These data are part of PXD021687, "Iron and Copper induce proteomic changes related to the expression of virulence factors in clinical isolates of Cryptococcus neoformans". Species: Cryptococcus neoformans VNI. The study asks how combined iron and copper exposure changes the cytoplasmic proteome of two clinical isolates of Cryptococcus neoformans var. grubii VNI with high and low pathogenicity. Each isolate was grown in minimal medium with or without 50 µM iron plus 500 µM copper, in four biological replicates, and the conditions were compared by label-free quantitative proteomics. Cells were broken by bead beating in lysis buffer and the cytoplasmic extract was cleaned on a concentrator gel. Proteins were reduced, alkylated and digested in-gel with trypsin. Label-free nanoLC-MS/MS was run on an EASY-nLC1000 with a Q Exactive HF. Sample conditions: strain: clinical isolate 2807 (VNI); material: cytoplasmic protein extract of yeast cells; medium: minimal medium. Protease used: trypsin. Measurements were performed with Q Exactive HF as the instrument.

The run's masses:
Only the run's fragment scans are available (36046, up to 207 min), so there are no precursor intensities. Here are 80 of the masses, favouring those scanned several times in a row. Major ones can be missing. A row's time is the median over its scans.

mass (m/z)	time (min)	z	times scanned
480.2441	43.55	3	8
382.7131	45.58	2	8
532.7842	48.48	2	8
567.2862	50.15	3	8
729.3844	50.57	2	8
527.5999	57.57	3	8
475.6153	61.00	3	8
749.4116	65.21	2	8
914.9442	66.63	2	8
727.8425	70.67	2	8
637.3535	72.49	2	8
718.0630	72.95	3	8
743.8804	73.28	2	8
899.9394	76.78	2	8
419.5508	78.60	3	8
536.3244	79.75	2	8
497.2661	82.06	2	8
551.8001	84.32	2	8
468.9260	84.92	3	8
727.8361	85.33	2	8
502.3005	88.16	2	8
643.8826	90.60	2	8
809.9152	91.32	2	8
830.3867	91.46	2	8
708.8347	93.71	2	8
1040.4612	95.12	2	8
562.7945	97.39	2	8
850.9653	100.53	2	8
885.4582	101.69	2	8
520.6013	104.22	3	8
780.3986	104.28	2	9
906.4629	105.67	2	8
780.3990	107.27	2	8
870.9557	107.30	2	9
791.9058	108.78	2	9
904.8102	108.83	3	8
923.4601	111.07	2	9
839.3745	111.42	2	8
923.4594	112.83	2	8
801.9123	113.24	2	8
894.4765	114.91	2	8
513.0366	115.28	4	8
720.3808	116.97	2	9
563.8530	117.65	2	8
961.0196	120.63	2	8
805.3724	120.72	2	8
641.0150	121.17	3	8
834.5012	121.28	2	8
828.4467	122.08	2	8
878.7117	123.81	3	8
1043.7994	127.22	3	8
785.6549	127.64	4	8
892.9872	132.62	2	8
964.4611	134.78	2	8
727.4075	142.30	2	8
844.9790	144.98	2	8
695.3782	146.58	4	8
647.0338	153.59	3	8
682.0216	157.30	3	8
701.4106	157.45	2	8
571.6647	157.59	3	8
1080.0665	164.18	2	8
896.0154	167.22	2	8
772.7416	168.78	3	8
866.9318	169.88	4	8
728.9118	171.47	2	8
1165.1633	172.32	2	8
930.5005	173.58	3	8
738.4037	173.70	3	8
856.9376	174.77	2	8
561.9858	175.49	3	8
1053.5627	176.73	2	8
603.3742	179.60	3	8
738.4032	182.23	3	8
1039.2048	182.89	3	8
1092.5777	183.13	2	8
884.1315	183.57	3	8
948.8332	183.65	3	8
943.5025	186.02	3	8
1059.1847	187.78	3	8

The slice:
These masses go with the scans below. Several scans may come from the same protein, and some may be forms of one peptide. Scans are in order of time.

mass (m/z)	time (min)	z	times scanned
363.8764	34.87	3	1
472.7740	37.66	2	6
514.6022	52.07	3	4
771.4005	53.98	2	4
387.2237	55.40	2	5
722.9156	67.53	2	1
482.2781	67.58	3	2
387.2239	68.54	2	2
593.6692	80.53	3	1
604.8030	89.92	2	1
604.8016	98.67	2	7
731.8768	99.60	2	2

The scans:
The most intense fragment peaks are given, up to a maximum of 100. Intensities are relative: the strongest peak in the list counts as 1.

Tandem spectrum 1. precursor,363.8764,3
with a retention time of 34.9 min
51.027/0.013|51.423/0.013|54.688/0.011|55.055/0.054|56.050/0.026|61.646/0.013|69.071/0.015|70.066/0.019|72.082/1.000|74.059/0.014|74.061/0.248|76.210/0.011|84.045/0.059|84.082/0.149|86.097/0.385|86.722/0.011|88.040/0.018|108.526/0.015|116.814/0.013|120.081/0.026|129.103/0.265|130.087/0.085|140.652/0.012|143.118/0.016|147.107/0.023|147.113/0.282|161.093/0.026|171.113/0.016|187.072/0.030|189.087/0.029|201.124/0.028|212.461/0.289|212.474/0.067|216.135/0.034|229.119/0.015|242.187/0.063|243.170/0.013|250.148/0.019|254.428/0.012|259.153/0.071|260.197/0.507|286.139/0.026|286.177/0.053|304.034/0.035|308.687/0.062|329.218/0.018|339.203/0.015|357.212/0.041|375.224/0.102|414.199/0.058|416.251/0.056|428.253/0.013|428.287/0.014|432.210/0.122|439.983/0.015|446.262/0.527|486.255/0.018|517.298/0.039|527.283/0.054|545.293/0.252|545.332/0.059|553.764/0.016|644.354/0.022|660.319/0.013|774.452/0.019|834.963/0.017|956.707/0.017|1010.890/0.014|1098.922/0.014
What each peak is: y1 147.113, y1++ 74.061, y2 260.197, y3 375.224, y4 446.262, y5 545.332, b2 189.087, b4 432.210, b5 545.293, y1-H2O 129.103, y1-NH3 130.087, y2-H2O 242.187, y2-NH3 243.170, y3-H2O 357.212, y4-H2O 428.253, b4-H2O 414.199, b5-H2O 527.283, a2 161.093, a5 517.298, int. VA-CO 143.118, int. VA 171.113, int. AD 187.072, int. DI-CO 201.124, int. SK 216.135, int. DI 229.119, int. VAD 286.139, immonium V 72.082, immonium K-NH3 84.082, immonium L/I 86.097, immonium D 88.040
Peptide: TSKDIVADIK (99%)

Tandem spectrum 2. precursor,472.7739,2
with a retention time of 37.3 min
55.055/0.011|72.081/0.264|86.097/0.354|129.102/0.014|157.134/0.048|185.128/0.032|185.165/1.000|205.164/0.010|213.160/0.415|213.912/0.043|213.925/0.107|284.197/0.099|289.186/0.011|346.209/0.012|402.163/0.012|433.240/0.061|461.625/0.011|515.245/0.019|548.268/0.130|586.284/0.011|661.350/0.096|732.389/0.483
What each peak is: y3 289.186, y4 346.209, y5 433.240, y6 548.268, y7 661.350, y8 732.389, b2 213.160, b3 284.197, y1-H2O 129.102, a2 185.165, int. IA-CO 157.134, int. IA 185.128, immonium V 72.081, immonium L/I 86.097
Peptide: VIAIDSGAAK (99%)

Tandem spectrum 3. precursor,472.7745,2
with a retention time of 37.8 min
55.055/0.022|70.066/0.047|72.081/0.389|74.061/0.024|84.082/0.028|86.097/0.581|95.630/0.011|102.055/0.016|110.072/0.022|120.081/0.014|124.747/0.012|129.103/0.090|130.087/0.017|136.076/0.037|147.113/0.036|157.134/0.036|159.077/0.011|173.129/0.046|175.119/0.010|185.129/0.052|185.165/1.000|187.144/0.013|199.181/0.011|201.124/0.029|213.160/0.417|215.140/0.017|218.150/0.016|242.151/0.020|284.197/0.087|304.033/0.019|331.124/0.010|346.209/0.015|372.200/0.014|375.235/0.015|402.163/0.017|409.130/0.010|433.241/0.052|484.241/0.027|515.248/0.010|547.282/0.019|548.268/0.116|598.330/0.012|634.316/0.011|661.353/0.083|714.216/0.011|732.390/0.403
The same precursor as scan 2. Shared peaks include that scan's b2, b3, y4, y5, y6, y7 and y8.
What each peak is: y1 147.113, y2 218.150, y4 346.209, y5 433.241, y6 548.268, y7 661.353, y8 732.390, b2 213.160, b3 284.197, y1-H2O 129.103, y1-NH3 130.087, y2-NH3 201.124, a2 185.165, int. IA-CO 157.134, int. IA 185.129, int. DSGA 331.124, immonium V 72.081, immonium K-NH3 84.082, immonium L/I 86.097
Peptide: VIAIDSGAAK (99%)

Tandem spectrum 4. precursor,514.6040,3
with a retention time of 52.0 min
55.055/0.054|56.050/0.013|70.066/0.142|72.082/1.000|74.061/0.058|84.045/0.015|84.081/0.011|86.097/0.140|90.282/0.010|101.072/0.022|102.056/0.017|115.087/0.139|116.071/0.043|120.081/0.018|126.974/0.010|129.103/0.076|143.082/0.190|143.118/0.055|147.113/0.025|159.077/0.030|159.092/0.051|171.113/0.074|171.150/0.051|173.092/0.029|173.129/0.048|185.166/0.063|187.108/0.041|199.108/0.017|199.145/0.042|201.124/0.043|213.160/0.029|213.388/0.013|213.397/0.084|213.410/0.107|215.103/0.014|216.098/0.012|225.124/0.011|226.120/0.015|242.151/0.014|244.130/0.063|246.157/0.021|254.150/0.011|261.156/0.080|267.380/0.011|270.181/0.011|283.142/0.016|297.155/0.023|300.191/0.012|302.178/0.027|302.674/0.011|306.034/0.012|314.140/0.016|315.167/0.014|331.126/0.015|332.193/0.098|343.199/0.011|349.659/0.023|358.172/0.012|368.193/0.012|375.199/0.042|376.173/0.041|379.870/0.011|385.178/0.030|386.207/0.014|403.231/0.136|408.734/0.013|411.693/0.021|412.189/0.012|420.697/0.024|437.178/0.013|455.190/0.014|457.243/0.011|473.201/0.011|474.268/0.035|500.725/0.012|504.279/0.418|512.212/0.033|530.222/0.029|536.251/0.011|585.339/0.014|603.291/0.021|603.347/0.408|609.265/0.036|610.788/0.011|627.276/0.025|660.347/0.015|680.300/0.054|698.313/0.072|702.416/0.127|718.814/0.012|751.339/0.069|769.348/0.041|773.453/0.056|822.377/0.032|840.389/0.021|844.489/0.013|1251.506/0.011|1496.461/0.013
What each peak is: y1 147.113, y1++ 74.061, y2 261.156, y3 332.193, y4 403.231, y5 504.279, y6 603.347, y6++ 302.178, y7 702.416, y8 773.453, y9 844.489, b2 143.082, b3 244.130, b5 358.172, b6 473.201, b7 530.222, b8 627.276, b9 698.313, b10 769.348, b11 840.389, y1-H2O 129.103, y3-NH3 315.167, y4-NH3 386.207, y6-H2O 585.339, y7-NH3++ 343.199, b3-H2O 226.120, b4-H2O 283.142, b6-H2O 455.190, b7-H2O 512.212, b8-H2O 609.265, b9-H2O 680.300, b10-H2O 751.339, b11-H2O 822.377, a2 115.087, int. AV-CO 143.118, int. TG 159.077, int. AV 171.113, int. VV-CO 171.150, int. AT 173.092, int. VT-CO 173.129, int. VV 199.145, int. VT 201.124, int. TGG 216.098, int. AAV 242.151, int. AVV 270.181, int. GPAA 297.155, int. VVT 300.191, int. TGGD 331.126, immonium P 70.066, immonium V 72.082, immonium K-NH3 84.081
Peptide: AATGGDGPAAAVVTAANK (99%)

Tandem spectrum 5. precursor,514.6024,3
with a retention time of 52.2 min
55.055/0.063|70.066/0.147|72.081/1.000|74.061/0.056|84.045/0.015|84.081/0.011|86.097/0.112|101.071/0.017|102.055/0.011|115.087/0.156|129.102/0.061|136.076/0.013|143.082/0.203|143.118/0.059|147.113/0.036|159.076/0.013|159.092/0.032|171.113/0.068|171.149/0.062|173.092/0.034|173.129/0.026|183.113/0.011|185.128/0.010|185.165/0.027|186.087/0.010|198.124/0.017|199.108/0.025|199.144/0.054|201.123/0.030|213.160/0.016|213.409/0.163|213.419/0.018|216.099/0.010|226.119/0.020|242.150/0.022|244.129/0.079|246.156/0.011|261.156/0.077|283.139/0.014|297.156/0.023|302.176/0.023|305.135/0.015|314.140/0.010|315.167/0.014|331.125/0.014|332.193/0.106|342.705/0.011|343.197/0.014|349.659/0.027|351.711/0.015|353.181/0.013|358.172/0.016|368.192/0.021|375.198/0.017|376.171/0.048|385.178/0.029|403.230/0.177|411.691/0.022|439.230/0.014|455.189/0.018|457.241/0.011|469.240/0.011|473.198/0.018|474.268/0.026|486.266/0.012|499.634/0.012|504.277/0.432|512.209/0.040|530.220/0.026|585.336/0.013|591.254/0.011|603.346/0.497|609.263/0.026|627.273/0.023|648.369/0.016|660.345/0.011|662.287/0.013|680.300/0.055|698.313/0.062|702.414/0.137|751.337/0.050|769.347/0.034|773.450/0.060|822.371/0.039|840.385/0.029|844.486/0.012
Same precursor as scan 4 and at about the same time. Shared peaks include that scan's y3, y4, y5, y6, y6++, y7, y8 and y9.
What each peak is: y1 147.113, y1++ 74.061, y2 261.156, y3 332.193, y4 403.230, y5 504.277, y6 603.346, y6++ 302.176, y7 702.414, y7++ 351.711, y8 773.450, y9 844.486, b2 143.082, b3 244.129, b5 358.172, b6 473.198, b7 530.220, b8 627.273, b9 698.313, b10 769.347, b11 840.385, y1-H2O 129.102, y3-NH3 315.167, y5-H2O 486.266, y6-H2O 585.336, y7-H2O++ 342.705, y7-NH3++ 343.197, b3-H2O 226.119, b4-H2O 283.139, b6-H2O 455.189, b7-H2O 512.209, b8-H2O 609.263, b9-H2O 680.300, b10-H2O 751.337, b11-H2O 822.371, a2 115.087, int. AV-CO 143.118, int. TG 159.076, int. AV 171.113, int. VV-CO 171.149, int. AT 173.092, int. VT-CO 173.129, int. VT-H2O 183.113, int. AN 186.087, int. VV 199.144, int. VT 201.123, int. TGG 216.099, int. AAV 242.150, int. GPAA 297.156, int. TGGD 331.125, immonium P 70.066, immonium V 72.081, immonium K-NH3 84.081
Peptide: AATGGDGPAAAVVTAANK (99%)

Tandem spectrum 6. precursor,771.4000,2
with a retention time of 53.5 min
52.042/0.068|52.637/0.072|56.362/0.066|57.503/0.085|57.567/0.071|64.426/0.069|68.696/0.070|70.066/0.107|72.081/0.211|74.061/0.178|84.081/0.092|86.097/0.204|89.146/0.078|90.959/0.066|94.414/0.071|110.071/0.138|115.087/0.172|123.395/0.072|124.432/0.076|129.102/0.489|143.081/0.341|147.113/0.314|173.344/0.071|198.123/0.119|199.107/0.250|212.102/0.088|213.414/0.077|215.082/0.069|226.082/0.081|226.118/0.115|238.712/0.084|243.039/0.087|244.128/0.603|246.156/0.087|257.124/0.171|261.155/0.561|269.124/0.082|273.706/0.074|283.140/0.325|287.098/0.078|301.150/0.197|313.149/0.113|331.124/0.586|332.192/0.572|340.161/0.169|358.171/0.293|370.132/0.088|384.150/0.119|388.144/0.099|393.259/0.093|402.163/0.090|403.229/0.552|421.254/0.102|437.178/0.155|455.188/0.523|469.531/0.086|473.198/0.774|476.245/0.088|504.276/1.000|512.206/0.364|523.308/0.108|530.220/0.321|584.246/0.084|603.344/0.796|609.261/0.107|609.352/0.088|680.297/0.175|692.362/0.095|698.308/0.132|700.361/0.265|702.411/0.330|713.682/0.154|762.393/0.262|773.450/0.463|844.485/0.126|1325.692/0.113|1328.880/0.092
The same neutral mass as scan 5, at another charge. Shared peaks include scan 5's y2, y3, y4, y5, y6, y7, y8 and y9.
What each peak is: y1 147.113, y2 261.155, y3 332.192, y4 403.229, y5 504.276, y6 603.344, y7 702.411, y8 773.450, y9 844.485, y16++ 700.361, b2 143.081, b3 244.128, b4 301.150, b5 358.171, b6 473.198, b7 530.220, b9 698.308, y1-H2O 129.102, b3-H2O 226.118, b4-H2O 283.140, b5-H2O 340.161, b6-H2O 455.188, b7-H2O 512.206, b8-H2O 609.261, b9-H2O 680.297, a2 115.087, p-H2O++ 762.393, int. AAN 257.124, int. GGDG 287.098, int. TGGD 331.124, immonium P 70.066, immonium V 72.081, immonium T 74.061, immonium K-NH3 84.081
Peptide: AATGGDGPAAAVVTAANK (99%)

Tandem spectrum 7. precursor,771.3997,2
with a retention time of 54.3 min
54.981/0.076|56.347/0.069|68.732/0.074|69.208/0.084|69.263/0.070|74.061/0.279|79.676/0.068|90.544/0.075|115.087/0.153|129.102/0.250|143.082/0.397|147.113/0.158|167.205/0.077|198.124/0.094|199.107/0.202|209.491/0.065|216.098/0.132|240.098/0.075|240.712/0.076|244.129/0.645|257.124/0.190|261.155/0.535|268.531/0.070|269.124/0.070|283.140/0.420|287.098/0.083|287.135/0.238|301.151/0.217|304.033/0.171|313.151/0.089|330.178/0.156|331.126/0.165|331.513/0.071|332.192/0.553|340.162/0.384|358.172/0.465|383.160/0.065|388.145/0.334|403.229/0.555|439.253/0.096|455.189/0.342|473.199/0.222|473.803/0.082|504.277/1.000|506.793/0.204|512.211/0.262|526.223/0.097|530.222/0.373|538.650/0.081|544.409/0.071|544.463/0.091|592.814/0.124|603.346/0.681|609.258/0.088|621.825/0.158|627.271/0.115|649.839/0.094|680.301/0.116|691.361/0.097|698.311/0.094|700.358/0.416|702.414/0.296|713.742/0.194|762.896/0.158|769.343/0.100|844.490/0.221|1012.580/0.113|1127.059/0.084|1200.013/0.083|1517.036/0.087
Same neutral mass as scan 5, at another charge, but 2 min later. Shared peaks include that scan's y1, y2, y3, y4, y5, y6, y7 and y9.
What each peak is: y1 147.113, y2 261.155, y3 332.192, y4 403.229, y5 504.277, y6 603.346, y7 702.414, y9 844.490, y11 1012.580, y11++ 506.793, y13++ 592.814, y15++ 649.839, y16++ 700.358, b2 143.082, b3 244.129, b4 301.151, b5 358.172, b6 473.199, b7 530.222, b8 627.271, b9 698.311, b10 769.343, y1-H2O 129.102, y16-H2O++ 691.361, b4-H2O 283.140, b5-H2O 340.162, b6-H2O 455.189, b7-H2O 512.211, b8-H2O 609.258, b9-H2O 680.301, a2 115.087, a5 330.178, int. TGG 216.098, int. AAN 257.124, int. GGDG 287.098, int. ATGG 287.135, int. TGGD 331.126, immonium T 74.061
Peptide: AATGGDGPAAAVVTAANK (99%)

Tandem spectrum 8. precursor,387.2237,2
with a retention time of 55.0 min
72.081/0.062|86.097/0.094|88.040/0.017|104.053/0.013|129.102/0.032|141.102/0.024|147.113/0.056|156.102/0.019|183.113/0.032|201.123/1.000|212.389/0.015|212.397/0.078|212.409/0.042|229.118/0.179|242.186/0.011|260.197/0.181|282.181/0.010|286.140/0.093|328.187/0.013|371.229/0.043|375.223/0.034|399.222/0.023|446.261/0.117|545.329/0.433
Compared with scan 1, the neutral mass is about 316.17 Da lighter. Shared peaks include that scan's y1, y2, y3, y4 and y5. Shifted by that mass: scan 1's b5 to 229.118 (b2 here).
What each peak is: y1 147.113, y2 260.197, y3 375.223, y4 446.261, y5 545.329, b2 229.118, b3 328.187, b4 399.222, y1-H2O 129.102, y2-H2O 242.186, a1 88.040, a2 201.123, a4 371.229, int. VAD 286.140, immonium V 72.081, immonium L/I 86.097
Peptide: DIVADIK (99%)

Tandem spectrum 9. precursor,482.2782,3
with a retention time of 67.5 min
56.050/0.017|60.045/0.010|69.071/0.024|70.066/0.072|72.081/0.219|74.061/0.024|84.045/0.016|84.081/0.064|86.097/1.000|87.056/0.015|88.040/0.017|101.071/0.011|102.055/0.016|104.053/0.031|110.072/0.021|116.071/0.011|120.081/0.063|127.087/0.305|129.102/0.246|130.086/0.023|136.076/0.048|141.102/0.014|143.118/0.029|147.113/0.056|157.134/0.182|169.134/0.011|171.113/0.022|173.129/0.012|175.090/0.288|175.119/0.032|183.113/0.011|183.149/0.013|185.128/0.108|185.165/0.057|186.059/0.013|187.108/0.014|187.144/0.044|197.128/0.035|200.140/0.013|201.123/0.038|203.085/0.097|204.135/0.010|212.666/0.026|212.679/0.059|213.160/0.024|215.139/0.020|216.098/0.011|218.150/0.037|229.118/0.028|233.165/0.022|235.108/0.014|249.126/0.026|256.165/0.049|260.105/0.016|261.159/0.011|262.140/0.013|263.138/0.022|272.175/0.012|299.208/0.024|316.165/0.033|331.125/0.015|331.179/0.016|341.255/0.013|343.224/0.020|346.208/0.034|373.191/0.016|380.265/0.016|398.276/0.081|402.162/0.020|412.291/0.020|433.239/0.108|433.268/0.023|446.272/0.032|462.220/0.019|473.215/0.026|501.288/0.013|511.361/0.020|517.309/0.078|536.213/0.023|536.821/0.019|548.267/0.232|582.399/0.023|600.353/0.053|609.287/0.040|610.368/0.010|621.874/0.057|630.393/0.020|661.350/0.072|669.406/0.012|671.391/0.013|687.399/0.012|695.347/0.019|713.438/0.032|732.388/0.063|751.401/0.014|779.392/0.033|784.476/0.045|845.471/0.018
Compared with scan 3, the neutral mass is about 500.28 Da heavier. Recurring here: that scan's y1, y2, y4, y5, y6, y7 and y8. Shifted by that mass: scan 3's b2 to 713.438 (b7 here), b3 to 784.476 (b8 here).
What each peak is: y1 147.113, y1++ 74.061, y2 218.150, y4 346.208, y5 433.239, y6 548.267, y7 661.350, y7++ 331.179, y8 732.388, y9 845.471, y11++ 536.821, y13++ 621.874, y14++ 687.399, b2 203.085, b3 260.105, b4 373.191, b5 501.288, b6 600.353, b7 713.438, b8 784.476, y1-H2O 129.102, y1-NH3 130.086, y2-H2O 200.140, y2-NH3 201.123, a2 175.090, int. GL-CO 143.118, int. IA-CO 157.134, int. GL 171.113, int. IA 185.128, int. VI-CO 185.165, int. VI 213.160, int. SGA 216.098, int. ID 229.118, int. GLK 299.208, int. DSGA 331.125, int. LKV 341.255, int. GLKV 398.276, int. KVIA 412.291, immonium S 60.045, immonium V 72.081, immonium K-NH3 84.081, immonium L/I 86.097, immonium D 88.040, immonium M 104.053
Peptide: AMGLKVIAIDSGAAK (99%)

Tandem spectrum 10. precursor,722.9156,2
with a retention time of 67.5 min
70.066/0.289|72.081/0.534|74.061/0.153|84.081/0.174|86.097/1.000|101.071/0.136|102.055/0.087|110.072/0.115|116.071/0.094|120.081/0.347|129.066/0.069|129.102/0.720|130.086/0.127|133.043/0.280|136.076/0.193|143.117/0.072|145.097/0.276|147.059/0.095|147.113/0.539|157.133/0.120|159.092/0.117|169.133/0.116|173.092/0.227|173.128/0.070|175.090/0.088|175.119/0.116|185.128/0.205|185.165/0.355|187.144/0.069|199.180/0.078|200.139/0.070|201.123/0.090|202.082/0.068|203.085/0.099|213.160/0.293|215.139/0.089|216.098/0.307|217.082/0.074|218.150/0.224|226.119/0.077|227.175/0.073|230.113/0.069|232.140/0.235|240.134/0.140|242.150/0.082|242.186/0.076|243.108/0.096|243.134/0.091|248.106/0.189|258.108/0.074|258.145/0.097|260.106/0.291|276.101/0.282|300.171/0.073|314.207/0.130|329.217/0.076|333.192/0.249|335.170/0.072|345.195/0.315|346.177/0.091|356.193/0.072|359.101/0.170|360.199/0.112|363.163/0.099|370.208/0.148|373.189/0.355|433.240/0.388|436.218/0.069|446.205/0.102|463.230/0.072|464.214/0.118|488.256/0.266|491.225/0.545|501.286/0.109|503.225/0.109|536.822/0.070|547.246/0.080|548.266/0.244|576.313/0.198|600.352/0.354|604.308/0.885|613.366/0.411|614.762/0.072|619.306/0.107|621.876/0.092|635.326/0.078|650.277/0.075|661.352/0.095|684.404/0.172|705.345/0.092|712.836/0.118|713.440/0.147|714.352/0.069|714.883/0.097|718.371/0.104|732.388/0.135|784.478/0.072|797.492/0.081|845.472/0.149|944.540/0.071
Same neutral mass as scan 9, in a different charge state and at about the same time. Recurring here: scan 9's y2, y5, y6, y7, y8, y9, y11++ and y13++.
What each peak is: y1 147.113, y2 218.150, y5 433.240, y6 548.266, y7 661.352, y8 732.388, y9 845.472, y10 944.540, y11++ 536.822, y13++ 621.876, b2 203.085, b3 260.106, b4 373.189, b5 501.286, b6 600.352, b7 713.440, b8 784.478, y1-H2O 129.102, y1-NH3 130.086, y2-H2O 200.139, y2-NH3 201.123, y13-NH3++ 613.366, a2 175.090, a4 345.195, int. SGA 216.098, immonium V 72.081, immonium K-NH3 84.081, immonium L/I 86.097
Peptide: AMGLKVIAIDSGAAK (99%)

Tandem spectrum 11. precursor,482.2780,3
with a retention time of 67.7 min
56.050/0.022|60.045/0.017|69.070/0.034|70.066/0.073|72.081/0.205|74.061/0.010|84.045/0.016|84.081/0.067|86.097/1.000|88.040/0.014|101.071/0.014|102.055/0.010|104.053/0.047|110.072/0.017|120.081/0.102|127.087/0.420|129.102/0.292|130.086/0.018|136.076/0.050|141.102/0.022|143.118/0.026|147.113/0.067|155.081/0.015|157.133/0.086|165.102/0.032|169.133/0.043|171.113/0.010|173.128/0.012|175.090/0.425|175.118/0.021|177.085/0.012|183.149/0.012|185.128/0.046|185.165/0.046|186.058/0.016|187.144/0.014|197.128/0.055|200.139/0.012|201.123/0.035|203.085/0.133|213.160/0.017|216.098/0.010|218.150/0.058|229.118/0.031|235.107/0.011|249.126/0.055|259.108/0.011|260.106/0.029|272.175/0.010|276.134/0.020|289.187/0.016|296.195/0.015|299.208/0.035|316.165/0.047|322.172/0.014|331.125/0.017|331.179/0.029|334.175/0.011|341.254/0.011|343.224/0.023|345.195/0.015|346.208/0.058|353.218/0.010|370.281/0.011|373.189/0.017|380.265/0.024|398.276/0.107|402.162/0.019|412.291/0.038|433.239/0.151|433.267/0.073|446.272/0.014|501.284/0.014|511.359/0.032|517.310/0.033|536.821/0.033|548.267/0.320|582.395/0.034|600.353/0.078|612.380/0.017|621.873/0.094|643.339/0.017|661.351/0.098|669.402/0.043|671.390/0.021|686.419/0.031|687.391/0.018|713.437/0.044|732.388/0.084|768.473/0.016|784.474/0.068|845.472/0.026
Same precursor as scan 9 and at about the same time. The peaks in common include scan 9's y6, y7, y7++, y8, y9, y11++, y13++ and y14++.
What each peak is: y1 147.113, y1++ 74.061, y2 218.150, y3 289.187, y4 346.208, y5 433.239, y6 548.267, y7 661.351, y7++ 331.179, y8 732.388, y9 845.472, y11++ 536.821, y13++ 621.873, y14++ 687.391, b2 203.085, b3 260.106, b4 373.189, b5 501.284, b6 600.353, b7 713.437, b8 784.474, y1-H2O 129.102, y1-NH3 130.086, y2-H2O 200.139, y2-NH3 201.123, y7-H2O 643.339, y7-H2O++ 322.172, a2 175.090, a4 345.195, int. GL-CO 143.118, int. IA-CO 157.133, int. GL 171.113, int. IA 185.128, int. VI-CO 185.165, int. VI 213.160, int. SGA 216.098, int. ID 229.118, int. GLK 299.208, int. DSGA 331.125, int. LKV 341.254, int. GLKV 398.276, int. KVIA 412.291, immonium S 60.045, immonium V 72.081, immonium K-NH3 84.081, immonium L/I 86.097, immonium D 88.040, immonium M 104.053
Peptide: AMGLKVIAIDSGAAK (99%)

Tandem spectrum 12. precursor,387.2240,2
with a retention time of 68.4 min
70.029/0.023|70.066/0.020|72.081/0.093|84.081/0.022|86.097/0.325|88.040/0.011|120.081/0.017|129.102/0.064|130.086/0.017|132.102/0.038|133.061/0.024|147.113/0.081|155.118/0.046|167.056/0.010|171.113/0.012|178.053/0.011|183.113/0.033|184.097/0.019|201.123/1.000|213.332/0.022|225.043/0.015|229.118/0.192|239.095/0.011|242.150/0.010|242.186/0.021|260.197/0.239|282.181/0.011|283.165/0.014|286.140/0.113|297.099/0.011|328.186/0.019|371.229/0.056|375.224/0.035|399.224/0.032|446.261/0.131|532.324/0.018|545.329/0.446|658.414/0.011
Same precursor as scan 8, but 13 min later. Recurring here: scan 8's b2, b3, b4, y1, y2, y3, y4 and y5.
What each peak is: y1 147.113, y2 260.197, y3 375.224, y4 446.261, y5 545.329, y6 658.414, b2 229.118, b3 328.186, b4 399.224, y1-H2O 129.102, y1-NH3 130.086, y2-H2O 242.186, a1 88.040, a2 201.123, a4 371.229, int. VA 171.113, int. VAD 286.140, immonium V 72.081, immonium K-NH3 84.081, immonium L/I 86.097
Peptide: DIVADIK (99%)

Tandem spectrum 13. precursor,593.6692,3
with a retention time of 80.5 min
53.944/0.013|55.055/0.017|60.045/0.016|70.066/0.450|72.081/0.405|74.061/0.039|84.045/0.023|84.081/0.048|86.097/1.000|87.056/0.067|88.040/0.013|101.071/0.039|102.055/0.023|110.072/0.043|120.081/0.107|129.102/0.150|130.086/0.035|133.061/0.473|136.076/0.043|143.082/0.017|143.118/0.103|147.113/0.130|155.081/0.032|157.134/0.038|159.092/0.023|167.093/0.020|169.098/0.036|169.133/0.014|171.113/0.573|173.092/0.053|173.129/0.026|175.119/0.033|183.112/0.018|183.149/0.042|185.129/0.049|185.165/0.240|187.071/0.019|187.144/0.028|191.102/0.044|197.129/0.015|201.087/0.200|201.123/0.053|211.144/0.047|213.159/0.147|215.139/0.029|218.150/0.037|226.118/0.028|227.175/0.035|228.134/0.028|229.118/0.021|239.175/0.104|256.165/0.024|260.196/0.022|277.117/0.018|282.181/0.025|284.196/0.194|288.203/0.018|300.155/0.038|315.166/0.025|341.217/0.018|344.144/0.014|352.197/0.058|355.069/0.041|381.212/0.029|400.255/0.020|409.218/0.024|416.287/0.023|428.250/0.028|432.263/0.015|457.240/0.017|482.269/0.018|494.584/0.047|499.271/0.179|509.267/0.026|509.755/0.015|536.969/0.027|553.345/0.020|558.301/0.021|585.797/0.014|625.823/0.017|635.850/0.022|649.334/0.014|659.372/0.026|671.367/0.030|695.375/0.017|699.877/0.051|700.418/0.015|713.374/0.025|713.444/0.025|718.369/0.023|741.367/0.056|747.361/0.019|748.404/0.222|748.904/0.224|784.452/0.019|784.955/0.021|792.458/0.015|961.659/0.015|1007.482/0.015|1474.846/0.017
What each peak is: y1 147.113, y1++ 74.061, y2 218.150, y3 381.212, y4 509.267, y7 792.458, y13++ 635.850, y14++ 671.367, y15++ 699.877, y16++ 748.404, y16+++ 499.271, y17+++ 536.969, b2 171.113, b3 284.196, y1-H2O 129.102, y1-NH3 130.086, y2-NH3 201.123, a2 143.118, int. PG 155.081, int. AL-CO 157.134, int. LP-CO 183.149, int. AL 185.129, int. LP 211.144, int. PGA 226.118, int. VQ 228.134, int. ALP 282.181, immonium P 70.066, immonium V 72.081, immonium Q-NH3 84.045, immonium K-NH3 84.081, immonium L/I 86.097, immonium Q 101.071, immonium H 110.072, immonium Y 136.076, y16++ isotope 748.904
Peptide: VALPGAGGGLGHLAVQYAK (99%)

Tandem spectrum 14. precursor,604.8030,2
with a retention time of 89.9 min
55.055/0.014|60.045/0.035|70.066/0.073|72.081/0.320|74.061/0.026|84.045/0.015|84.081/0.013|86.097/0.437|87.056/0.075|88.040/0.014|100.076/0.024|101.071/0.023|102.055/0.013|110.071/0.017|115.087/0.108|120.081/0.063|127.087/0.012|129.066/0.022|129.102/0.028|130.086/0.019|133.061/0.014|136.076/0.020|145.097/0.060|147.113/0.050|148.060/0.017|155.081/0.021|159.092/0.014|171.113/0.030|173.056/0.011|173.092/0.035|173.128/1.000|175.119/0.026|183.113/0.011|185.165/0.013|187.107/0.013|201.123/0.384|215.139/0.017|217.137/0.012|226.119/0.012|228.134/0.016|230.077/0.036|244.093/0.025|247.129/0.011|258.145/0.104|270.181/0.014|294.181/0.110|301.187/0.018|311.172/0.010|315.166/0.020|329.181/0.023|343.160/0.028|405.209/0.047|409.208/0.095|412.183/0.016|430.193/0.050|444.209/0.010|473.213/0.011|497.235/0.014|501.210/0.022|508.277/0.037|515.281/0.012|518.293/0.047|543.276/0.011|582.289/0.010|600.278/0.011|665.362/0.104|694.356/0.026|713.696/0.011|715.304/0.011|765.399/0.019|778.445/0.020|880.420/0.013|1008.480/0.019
What each peak is: y1 147.113, y2 294.181, y3 409.208, y4 508.277, y5 694.356, y6 765.399, y7 880.420, y9 1008.480, b2 201.123, b3 258.145, b4 329.181, b5 444.209, y1-H2O 129.102, y1-NH3 130.086, b2-H2O 183.113, b4-H2O 311.172, b6-H2O 497.235, a1 60.045, a2 173.128, a4 301.187, int. GA-CO 101.071, int. GA 129.066, int. LG 171.113, int. GAD 244.093, immonium V 72.081, immonium K-NH3 84.081, immonium L/I 86.097, immonium D 88.040, immonium F 120.081, immonium W 159.092
Peptide: SLGADAWVDFK (99%)
Looks chimeric with: SLNDIFLTER (2+), giving y1 175.119, b3 315.166, y3 405.209, b4 430.193, y4 518.293, b5 543.276, y5 665.362, y6 778.445

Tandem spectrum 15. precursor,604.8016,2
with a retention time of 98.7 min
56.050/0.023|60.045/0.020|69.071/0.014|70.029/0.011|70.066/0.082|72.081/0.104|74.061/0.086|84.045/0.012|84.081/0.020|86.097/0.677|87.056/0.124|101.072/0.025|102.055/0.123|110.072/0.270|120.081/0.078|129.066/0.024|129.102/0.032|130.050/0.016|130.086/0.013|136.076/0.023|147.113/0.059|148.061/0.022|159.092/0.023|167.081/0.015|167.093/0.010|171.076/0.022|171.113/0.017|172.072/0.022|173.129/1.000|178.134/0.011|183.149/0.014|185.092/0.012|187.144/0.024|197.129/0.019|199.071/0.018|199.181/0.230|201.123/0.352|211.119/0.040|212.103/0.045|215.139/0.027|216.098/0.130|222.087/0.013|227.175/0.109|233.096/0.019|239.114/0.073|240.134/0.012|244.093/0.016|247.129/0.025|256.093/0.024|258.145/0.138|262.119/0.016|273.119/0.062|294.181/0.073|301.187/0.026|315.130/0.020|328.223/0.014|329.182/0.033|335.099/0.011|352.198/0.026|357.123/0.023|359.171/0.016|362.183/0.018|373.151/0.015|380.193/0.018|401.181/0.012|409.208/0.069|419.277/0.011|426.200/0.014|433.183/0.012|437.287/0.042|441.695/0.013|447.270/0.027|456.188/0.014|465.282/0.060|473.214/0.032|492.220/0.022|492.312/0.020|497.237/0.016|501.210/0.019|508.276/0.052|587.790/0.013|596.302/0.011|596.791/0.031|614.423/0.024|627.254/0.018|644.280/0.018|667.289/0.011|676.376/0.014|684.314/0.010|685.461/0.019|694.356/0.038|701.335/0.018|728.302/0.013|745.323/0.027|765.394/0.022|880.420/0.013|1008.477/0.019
The same precursor as scan 14, but 9 min later. Recurring here: that scan's y1, y2, y3, y4, y5, y6, y7 and y9.
What each peak is: y1 147.113, y2 294.181, y3 409.208, y4 508.276, y5 694.356, y6 765.394, y7 880.420, y9 1008.477, b2 201.123, b3 258.145, b4 329.182, y1-H2O 129.102, y1-NH3 130.086, b3-H2O 240.134, b5-H2O 426.200, b6-H2O 497.237, a1 60.045, a2 173.129, a4 301.187, int. GA-CO 101.072, int. GA 129.066, int. LG 171.113, int. GAD 244.093, int. GADA 315.130, int. DAW 373.151, int. WVD 401.181, immonium V 72.081, immonium K-NH3 84.081, immonium L/I 86.097, immonium F 120.081, immonium W 159.092
Peptide: SLGADAWVDFK (99%)

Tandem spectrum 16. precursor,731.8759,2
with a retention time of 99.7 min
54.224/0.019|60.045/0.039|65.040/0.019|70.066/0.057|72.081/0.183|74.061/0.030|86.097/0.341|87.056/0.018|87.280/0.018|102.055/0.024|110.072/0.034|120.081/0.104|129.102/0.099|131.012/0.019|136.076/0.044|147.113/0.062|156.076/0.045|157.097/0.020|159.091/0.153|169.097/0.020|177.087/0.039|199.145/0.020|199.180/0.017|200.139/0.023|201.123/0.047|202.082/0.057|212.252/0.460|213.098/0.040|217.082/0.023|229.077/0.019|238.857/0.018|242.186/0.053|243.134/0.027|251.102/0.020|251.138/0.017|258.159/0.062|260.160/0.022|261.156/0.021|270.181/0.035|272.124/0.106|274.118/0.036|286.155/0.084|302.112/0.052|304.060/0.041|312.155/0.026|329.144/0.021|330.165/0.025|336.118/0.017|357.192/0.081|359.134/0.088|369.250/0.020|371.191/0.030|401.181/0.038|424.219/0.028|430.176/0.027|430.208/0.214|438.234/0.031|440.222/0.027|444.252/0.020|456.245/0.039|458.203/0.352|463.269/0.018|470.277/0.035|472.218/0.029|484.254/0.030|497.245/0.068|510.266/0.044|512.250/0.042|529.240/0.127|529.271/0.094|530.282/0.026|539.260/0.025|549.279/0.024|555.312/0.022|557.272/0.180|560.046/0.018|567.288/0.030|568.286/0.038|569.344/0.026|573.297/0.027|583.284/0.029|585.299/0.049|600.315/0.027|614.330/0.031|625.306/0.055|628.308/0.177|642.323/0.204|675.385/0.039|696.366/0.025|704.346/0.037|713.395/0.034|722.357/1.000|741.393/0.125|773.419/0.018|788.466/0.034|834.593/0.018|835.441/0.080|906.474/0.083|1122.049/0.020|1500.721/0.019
What each peak is: y1 156.076, y2 213.098, y5 440.222, y6 497.245, y7 568.286, y8 625.306, y9 722.357, y10 835.441, y11 906.474, b2 157.097, b3 272.124, b4 458.203, b5 557.272, b6 628.308, b7 741.393, b5-H2O 539.260, a2 129.102, a4 430.208, a6 600.315, a7 713.395, int. WV-CO 258.159, int. DW-CO 274.118, int. WV 286.155, int. DW 302.112, int. WVA 357.192, int. GDW 359.134, int. DWV 401.181, int. WVAL 470.277, int. DWVA 472.218, immonium P 70.066, immonium V 72.081, immonium L/I 86.097, immonium H 110.072, immonium W 159.091
Peptide: VGDWVALPGAGGGLGH (99%)

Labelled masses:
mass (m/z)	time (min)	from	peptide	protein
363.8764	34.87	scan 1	TSKDIVADIK	alcohol dehydrogenase (J9VTL4)
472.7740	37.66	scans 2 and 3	VIAIDSGAAK	alcohol dehydrogenase (J9VTL4)
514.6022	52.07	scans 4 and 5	AATGGDGPAAAVVTAANK	alcohol dehydrogenase (J9VTL4)
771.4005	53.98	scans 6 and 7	AATGGDGPAAAVVTAANK	alcohol dehydrogenase (J9VTL4)
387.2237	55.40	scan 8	DIVADIK	alcohol dehydrogenase (J9VTL4)
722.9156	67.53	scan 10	AMGLKVIAIDSGAAK	alcohol dehydrogenase (J9VTL4)
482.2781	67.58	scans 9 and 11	AMGLKVIAIDSGAAK	alcohol dehydrogenase (J9VTL4)
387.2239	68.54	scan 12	DIVADIK	alcohol dehydrogenase (J9VTL4)
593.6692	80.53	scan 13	VALPGAGGGLGHLAVQYAK	alcohol dehydrogenase (J9VTL4)
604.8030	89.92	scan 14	SLGADAWVDFK	alcohol dehydrogenase (J9VTL4)
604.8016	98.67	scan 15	SLGADAWVDFK	alcohol dehydrogenase (J9VTL4)
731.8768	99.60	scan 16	VGDWVALPGAGGGLGH	alcohol dehydrogenase (J9VTL4)

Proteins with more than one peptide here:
- Scans 1, 2, 3, 4, 5, 6, 7, 8, 9, 10, 11, 12, 13, 14, 15 and 16: 8 peptides of alcohol dehydrogenase (CNAG_07745, J9VTL4). These scans cover residues 243-280 and 286-324 of its 422 residues.